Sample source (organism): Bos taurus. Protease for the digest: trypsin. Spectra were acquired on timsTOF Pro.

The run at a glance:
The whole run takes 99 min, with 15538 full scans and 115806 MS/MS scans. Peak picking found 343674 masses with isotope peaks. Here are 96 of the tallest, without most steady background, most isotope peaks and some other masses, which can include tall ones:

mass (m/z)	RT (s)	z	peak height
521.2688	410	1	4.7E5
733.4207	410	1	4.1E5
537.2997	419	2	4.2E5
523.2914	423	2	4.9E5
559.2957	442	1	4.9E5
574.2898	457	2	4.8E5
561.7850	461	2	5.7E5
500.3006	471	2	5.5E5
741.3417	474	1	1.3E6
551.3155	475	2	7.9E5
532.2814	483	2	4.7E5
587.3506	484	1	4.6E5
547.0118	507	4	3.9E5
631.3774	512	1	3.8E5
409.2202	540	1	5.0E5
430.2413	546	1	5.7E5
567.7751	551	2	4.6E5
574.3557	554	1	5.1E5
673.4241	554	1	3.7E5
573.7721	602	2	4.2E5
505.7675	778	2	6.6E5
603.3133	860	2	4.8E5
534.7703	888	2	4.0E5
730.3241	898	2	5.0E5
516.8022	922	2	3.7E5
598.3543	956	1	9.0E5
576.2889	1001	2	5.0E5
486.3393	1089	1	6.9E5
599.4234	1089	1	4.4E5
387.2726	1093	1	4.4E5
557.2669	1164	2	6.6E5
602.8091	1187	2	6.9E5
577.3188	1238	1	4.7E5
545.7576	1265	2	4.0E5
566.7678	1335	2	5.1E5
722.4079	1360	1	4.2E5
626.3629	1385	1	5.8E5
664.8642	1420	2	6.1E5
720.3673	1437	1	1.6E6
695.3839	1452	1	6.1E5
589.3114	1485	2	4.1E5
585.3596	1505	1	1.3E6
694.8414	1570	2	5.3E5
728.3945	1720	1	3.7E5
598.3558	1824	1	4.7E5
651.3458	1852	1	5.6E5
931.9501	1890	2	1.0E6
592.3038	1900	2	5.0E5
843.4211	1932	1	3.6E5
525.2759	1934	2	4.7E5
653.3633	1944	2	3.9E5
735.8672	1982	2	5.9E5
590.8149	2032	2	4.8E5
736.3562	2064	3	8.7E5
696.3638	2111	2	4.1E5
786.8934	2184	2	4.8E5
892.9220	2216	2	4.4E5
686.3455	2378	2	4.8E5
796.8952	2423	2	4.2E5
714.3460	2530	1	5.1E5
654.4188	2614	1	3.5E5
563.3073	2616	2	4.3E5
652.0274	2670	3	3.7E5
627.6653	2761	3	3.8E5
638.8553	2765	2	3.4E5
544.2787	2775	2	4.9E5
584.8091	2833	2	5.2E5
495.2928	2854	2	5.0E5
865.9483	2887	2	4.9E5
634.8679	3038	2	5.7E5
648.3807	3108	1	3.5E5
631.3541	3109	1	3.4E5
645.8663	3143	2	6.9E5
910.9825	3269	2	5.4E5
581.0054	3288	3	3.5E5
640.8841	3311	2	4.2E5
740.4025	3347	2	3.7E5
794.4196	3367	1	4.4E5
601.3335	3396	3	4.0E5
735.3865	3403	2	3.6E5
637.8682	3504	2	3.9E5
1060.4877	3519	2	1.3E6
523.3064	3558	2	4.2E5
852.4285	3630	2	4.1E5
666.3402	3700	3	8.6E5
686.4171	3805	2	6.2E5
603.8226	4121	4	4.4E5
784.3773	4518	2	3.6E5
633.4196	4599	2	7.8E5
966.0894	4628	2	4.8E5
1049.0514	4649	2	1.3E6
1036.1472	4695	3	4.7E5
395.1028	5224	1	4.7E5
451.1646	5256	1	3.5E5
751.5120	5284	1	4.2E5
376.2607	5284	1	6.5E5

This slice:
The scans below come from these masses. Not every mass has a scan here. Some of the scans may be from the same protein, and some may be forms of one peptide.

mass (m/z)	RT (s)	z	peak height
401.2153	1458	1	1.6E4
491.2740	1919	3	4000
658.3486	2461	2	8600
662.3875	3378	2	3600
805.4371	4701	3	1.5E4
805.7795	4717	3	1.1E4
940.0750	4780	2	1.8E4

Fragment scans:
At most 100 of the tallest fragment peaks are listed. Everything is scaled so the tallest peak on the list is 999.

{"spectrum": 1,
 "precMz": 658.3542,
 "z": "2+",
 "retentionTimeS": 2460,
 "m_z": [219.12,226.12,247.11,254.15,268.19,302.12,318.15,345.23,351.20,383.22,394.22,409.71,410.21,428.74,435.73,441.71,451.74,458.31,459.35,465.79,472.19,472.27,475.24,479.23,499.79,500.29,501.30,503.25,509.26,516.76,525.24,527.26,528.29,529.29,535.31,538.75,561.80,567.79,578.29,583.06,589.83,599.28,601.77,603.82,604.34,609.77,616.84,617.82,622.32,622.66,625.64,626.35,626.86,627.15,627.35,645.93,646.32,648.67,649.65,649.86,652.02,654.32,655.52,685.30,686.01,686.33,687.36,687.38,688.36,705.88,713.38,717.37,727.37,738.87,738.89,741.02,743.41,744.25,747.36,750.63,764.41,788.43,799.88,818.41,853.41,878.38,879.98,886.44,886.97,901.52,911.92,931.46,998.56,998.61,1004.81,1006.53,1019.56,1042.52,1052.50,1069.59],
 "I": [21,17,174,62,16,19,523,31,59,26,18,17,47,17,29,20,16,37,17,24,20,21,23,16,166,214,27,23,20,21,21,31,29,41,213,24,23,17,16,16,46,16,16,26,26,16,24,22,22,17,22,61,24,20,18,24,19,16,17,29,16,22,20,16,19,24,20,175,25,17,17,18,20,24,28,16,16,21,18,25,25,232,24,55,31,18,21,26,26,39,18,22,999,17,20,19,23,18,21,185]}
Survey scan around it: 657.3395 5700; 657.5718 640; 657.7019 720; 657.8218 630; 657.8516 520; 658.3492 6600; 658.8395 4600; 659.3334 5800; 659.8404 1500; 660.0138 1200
Matched peaks:
mz,ion
345.23,y3
458.31,y4
687.38,y7
788.43,y8
901.52,y9
998.56,y10
499.79,y10^2
1069.59,y11
535.31,y11^2
247.11,b2
318.15,b3
528.29,b5
254.15,b3-CH4SO
351.20,b4-CH4SO
219.12,a2
500.29,a5
649.86,p-NH3^2
Candidate: M(+15.99)VAPITGGDIGIR
Certainty: near certain

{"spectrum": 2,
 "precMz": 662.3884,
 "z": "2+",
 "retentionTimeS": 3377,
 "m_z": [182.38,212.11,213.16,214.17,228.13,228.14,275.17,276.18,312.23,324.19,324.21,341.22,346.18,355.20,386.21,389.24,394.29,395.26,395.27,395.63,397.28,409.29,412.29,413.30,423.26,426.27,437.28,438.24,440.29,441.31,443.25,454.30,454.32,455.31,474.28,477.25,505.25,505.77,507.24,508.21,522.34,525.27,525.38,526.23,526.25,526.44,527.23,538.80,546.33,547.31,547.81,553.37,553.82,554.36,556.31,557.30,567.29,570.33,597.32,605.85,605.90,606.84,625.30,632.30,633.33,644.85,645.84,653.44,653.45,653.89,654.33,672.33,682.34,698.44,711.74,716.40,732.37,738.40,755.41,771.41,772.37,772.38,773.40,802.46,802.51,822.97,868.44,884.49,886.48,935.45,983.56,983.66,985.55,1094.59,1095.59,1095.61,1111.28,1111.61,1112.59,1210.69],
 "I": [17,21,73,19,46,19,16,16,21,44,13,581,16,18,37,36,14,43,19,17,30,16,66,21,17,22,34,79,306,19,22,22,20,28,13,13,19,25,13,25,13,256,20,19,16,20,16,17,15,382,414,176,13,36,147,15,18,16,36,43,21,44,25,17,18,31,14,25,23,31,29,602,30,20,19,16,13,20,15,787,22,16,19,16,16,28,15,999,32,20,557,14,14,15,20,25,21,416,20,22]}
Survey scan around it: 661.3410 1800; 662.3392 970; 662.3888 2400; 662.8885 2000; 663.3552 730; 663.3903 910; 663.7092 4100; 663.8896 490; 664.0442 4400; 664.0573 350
Matched peaks:
mz,ion
275.17,y3
438.24,y4
525.27,y5
672.33,y6
771.41,y7
386.21,y7^2
884.49,y8
983.56,y9
1111.61,y10
556.31,y10^2
1210.69,y11
605.85,y11^2
213.16,b2
341.22,b3
440.29,b4
553.37,b5
654.33,y6-H2O
1094.59,y10-NH3
547.31,y10-H2O^2
547.81,y10-NH3^2
597.32,y11-NH3^2
324.19,b3-NH3
423.26,b4-NH3
412.29,a4
525.38,a5
312.23,int(VIV)
Candidate: IVQVIVFSYGAK
Certainty: near certain

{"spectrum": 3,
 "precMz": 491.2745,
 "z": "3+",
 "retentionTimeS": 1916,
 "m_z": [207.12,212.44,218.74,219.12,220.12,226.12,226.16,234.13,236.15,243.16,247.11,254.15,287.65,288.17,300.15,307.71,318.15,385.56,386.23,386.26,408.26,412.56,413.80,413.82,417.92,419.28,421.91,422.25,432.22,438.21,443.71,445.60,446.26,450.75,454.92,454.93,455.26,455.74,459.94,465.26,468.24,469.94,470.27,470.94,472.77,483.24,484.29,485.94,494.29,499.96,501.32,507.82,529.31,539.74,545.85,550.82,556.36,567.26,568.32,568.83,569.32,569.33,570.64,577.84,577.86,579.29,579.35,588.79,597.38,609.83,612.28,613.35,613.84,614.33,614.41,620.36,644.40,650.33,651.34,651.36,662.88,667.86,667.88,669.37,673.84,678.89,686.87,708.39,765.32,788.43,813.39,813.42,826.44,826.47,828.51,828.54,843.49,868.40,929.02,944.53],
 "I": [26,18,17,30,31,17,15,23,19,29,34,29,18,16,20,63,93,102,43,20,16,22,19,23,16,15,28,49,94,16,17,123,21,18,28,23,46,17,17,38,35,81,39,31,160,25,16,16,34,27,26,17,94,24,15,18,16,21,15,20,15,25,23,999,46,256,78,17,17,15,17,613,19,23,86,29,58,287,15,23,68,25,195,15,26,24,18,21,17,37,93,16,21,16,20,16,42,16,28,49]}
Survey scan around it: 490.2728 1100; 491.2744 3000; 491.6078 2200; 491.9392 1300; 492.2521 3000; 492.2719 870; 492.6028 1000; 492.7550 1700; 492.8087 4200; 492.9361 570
Relative to scan 1, this peptide measures about 156.11 Da heavier. Shared peaks include that scan's b2 and b3. Moved by the same mass, divided by the ion's charge: scan 1's y4 to 614.41 (y5 here), y7 to 843.49 (y8 here), y8 to 944.53 (y9 here), y10^2 to 577.84 (y11^2 here), y11^2 to 613.35 (y12^2 here).
Matched peaks:
mz,ion
501.32,y4
614.41,y5
307.71,y5^2
843.49,y8
422.25,y8^2
944.53,y9
472.77,y9^2
529.31,y10^2
577.84,y11^2
385.56,y11^3
613.35,y12^2
662.88,y13^2
247.11,b2
318.15,b3
484.29,y4-NH3
597.38,y5-NH3
826.44,y8-NH3
568.83,y11-H2O^2
569.33,y11-NH3^2
254.15,b3-CH4SO
219.12,a2
469.94,p-CH4SO^3
Candidate: M(+15.99)VAPITGGDIGIRR
Certainty: near certain

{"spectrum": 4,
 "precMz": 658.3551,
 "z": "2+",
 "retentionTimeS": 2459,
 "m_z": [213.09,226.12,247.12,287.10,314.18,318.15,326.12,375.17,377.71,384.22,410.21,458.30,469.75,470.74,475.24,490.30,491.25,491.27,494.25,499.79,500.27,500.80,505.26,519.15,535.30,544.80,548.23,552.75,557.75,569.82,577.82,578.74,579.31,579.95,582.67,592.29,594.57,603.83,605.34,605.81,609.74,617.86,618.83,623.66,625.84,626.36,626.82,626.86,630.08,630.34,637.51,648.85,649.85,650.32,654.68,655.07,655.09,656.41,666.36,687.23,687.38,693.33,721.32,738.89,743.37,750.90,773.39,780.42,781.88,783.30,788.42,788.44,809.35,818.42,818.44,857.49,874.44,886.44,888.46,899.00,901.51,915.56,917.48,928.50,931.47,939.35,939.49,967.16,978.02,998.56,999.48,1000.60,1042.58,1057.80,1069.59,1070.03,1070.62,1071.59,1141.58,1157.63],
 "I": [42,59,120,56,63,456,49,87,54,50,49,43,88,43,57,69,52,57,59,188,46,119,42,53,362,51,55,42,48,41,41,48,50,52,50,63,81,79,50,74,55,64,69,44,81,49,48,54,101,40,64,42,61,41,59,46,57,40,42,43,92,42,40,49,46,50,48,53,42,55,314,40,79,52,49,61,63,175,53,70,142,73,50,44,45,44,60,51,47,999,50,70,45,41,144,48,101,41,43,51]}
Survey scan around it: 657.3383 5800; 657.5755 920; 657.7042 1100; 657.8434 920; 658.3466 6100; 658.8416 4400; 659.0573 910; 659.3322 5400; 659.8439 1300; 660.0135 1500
Same precursor as scan 1 and at about the same time. Recurring here: that scan's y4, y7, y8, y9, y10, y10^2, y11 and y11^2.
Matched peaks:
mz,ion
458.30,y4
630.34,y6
687.38,y7
788.42,y8
901.51,y9
998.56,y10
499.79,y10^2
1069.59,y11
535.30,y11^2
318.15,b3
743.37,b8
1141.58,b12
491.27,y10-NH3^2
649.85,p-NH3^2
Candidate: M(+15.99)VAPITGGDIGIR
Certainty: near certain

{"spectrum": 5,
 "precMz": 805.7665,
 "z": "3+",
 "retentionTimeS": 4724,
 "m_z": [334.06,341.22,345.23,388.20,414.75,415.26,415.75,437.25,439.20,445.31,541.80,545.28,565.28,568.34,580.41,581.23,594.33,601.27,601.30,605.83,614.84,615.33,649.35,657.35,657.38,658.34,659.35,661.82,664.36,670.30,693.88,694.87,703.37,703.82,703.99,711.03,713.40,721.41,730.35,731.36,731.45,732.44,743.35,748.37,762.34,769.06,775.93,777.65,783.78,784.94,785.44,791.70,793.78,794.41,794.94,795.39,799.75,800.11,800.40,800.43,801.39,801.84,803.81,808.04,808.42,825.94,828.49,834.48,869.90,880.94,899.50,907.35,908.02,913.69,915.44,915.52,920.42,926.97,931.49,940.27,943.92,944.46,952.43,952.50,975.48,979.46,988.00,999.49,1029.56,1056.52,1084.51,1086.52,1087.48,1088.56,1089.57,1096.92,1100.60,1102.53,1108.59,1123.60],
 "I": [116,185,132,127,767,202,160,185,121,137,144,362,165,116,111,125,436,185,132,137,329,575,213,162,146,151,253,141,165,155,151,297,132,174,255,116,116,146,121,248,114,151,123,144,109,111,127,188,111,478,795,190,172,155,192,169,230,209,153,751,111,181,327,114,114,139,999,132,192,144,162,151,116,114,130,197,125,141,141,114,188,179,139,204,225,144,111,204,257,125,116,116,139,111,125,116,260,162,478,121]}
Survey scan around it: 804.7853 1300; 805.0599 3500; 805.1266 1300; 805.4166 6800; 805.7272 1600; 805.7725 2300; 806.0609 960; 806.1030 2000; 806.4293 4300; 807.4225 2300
Matched peaks:
mz,ion
345.23,y3
731.45,y7
828.49,y8
414.75,y8^2
915.52,y9
1029.56,y10
1100.60,y11
614.84,y12^2
664.36,y13^2
784.94,y15^2
834.48,y16^2
908.02,y17^2
975.48,b9
1088.56,b10
541.80,y11-H2O^2
605.83,y12-H2O^2
775.93,y15-H2O^2
899.50,y17-NH3^2
730.35,b7-H2O
799.75,p-H2O^3
800.11,p-NH3^3
785.44,y15^2 13C
1089.57,b10 13C
Candidate: SIDN(+0.98)GIFVQLVQANSPSSLVGLR
Certainty: very likely

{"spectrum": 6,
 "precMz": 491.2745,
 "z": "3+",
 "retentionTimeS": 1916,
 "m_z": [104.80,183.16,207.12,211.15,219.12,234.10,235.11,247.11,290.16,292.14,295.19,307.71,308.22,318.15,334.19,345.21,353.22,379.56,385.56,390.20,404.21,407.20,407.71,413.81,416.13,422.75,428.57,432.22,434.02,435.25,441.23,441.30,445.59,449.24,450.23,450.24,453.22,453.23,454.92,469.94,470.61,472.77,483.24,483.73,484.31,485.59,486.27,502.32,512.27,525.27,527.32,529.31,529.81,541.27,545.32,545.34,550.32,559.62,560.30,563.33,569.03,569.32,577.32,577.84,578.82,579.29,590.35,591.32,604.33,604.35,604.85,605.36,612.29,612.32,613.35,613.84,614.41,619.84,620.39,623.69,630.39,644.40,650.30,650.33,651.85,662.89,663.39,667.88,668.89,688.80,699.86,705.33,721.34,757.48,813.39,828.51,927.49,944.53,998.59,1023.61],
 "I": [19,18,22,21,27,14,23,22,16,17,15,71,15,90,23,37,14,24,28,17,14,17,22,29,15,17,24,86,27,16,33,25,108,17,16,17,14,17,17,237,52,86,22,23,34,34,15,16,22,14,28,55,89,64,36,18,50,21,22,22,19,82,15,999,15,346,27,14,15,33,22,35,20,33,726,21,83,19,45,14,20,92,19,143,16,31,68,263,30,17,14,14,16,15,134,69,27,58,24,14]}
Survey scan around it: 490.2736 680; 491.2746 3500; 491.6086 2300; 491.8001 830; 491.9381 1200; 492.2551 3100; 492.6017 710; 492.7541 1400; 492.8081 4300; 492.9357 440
The same precursor as scan 3 and at about the same time. Shared peaks include that scan's y5^2, y9, y9^2, y10^2, y11^2, y11^3, y12^2 and y13^2.
Matched peaks:
mz,ion
614.41,y5
307.71,y5^2
944.53,y9
472.77,y9^2
529.31,y10^2
577.84,y11^2
385.56,y11^3
613.35,y12^2
662.89,y13^2
247.11,b2
318.15,b3
927.49,y9-NH3
569.32,y11-NH3^2
604.35,y12-H2O^2
604.85,y12-NH3^2
290.16,a3
469.94,p-CH4SO^3
485.59,p-NH3^3
541.27,int(PITGGD)
Candidate: M(+15.99)VAPITGGDIGIRR
Certainty: very likely

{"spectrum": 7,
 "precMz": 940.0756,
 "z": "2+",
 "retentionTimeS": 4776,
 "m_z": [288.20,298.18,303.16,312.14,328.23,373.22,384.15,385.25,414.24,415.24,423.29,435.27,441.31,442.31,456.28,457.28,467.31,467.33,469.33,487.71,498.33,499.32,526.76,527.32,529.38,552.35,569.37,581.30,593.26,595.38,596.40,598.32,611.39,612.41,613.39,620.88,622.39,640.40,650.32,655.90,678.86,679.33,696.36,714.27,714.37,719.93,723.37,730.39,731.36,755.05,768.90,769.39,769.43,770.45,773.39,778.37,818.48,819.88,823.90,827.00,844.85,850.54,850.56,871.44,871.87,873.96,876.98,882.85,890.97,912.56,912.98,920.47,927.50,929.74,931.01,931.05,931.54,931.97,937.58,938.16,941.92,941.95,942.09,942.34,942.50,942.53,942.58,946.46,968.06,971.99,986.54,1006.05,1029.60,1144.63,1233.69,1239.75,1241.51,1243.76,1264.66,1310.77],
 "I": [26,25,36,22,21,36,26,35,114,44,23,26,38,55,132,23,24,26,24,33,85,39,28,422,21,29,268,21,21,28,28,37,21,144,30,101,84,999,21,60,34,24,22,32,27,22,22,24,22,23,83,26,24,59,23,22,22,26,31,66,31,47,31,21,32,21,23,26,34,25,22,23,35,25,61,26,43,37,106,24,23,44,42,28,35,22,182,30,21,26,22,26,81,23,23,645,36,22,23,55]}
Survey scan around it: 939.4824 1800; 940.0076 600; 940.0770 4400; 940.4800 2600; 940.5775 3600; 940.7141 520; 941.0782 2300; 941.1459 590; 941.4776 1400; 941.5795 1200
Matched peaks:
mz,ion
288.20,y2
435.27,y3
942.58,y8
1029.60,y9
1239.75,y11
1310.77,y12
655.90,y12^2
719.93,y14^2
770.45,y15^2
827.00,y16^2
441.31,b4
498.33,b5
569.37,b6
640.40,b7
850.54,b9
937.58,b10
818.48,y16-NH3^2
423.29,b4-H2O
622.39,b7-H2O
931.05,p-H2O^2
328.23,int(LIT)
385.25,int(LITG)
Candidate: LLITGAAPISPPVLTFLR
Certainty: near certain

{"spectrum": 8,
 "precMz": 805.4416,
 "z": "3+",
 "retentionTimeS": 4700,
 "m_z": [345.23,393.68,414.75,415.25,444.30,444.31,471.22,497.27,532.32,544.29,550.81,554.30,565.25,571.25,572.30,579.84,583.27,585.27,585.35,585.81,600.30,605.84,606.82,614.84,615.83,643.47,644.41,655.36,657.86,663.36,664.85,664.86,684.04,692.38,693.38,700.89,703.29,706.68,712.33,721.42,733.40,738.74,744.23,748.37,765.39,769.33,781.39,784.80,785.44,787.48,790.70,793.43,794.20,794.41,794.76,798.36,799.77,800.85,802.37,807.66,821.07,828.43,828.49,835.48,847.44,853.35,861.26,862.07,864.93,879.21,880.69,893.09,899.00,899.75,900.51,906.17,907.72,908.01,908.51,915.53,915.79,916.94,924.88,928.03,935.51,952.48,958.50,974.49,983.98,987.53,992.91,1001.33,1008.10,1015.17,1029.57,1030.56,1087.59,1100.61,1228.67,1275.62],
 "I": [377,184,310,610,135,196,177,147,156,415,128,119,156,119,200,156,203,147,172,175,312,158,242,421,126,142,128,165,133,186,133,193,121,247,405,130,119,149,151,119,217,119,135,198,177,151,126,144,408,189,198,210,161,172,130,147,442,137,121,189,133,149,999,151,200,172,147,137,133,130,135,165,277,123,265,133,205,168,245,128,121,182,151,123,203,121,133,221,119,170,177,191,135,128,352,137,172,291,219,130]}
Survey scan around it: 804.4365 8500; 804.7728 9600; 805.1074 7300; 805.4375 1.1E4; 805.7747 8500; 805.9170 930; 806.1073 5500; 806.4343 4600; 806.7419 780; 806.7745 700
Against scan 5, the neutral mass is about 0.97 Da lighter. The peaks in common include scan 5's y3, y8, y8^2, y9, y10, y11, y12^2 and y17^2. Moved by the same mass: that scan's b9 to 974.49, b10 to 1087.59.
Matched peaks:
mz,ion
345.23,y3
444.30,y4
644.41,y6
828.49,y8
414.75,y8^2
915.53,y9
1029.57,y10
1100.61,y11
550.81,y11^2
1228.67,y12
614.84,y12^2
908.01,y17^2
738.74,y21^3
600.30,b6
974.49,b9
1087.59,b10
605.84,y12-H2O^2
655.36,y13-H2O^2
899.00,y17-H2O^2
583.27,b6-NH3
828.43,b8-H2O
799.77,p-NH3^3
908.51,y17^2 13C
Candidate: SIDNGIFVQLVQANSPSSLVGLR
Certainty: near certain

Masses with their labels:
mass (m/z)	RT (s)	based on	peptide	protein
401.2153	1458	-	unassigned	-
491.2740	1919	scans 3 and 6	M(+15.99)VAPITGGDIGIRR	SDCBP
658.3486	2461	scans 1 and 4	M(+15.99)VAPITGGDIGIR	SDCBP
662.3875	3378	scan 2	IVQVIVFSYGAK	ACSL5
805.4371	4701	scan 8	SIDNGIFVQLVQANSPSSLVGLR	SDCBP
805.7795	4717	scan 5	SIDN(+0.98)GIFVQLVQANSPSSLVGLR	SDCBP
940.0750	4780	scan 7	LLITGAAPISPPVLTFLR	ACSL5

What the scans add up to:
- Scans 1, 3, 4, 5, 6 and 8: 3 peptides of Syndecan binding protein (SDCBP, A0AAA9SP21). These scans cover residues 154-167 and 193-215 of its 360 residues.
- Scans 2 and 7: 2 peptides of Long-chain-fatty-acid--CoA ligase (ACSL5, A0AAA9U1A1). These scans cover residues 347-358 and 448-465 of its 716 residues.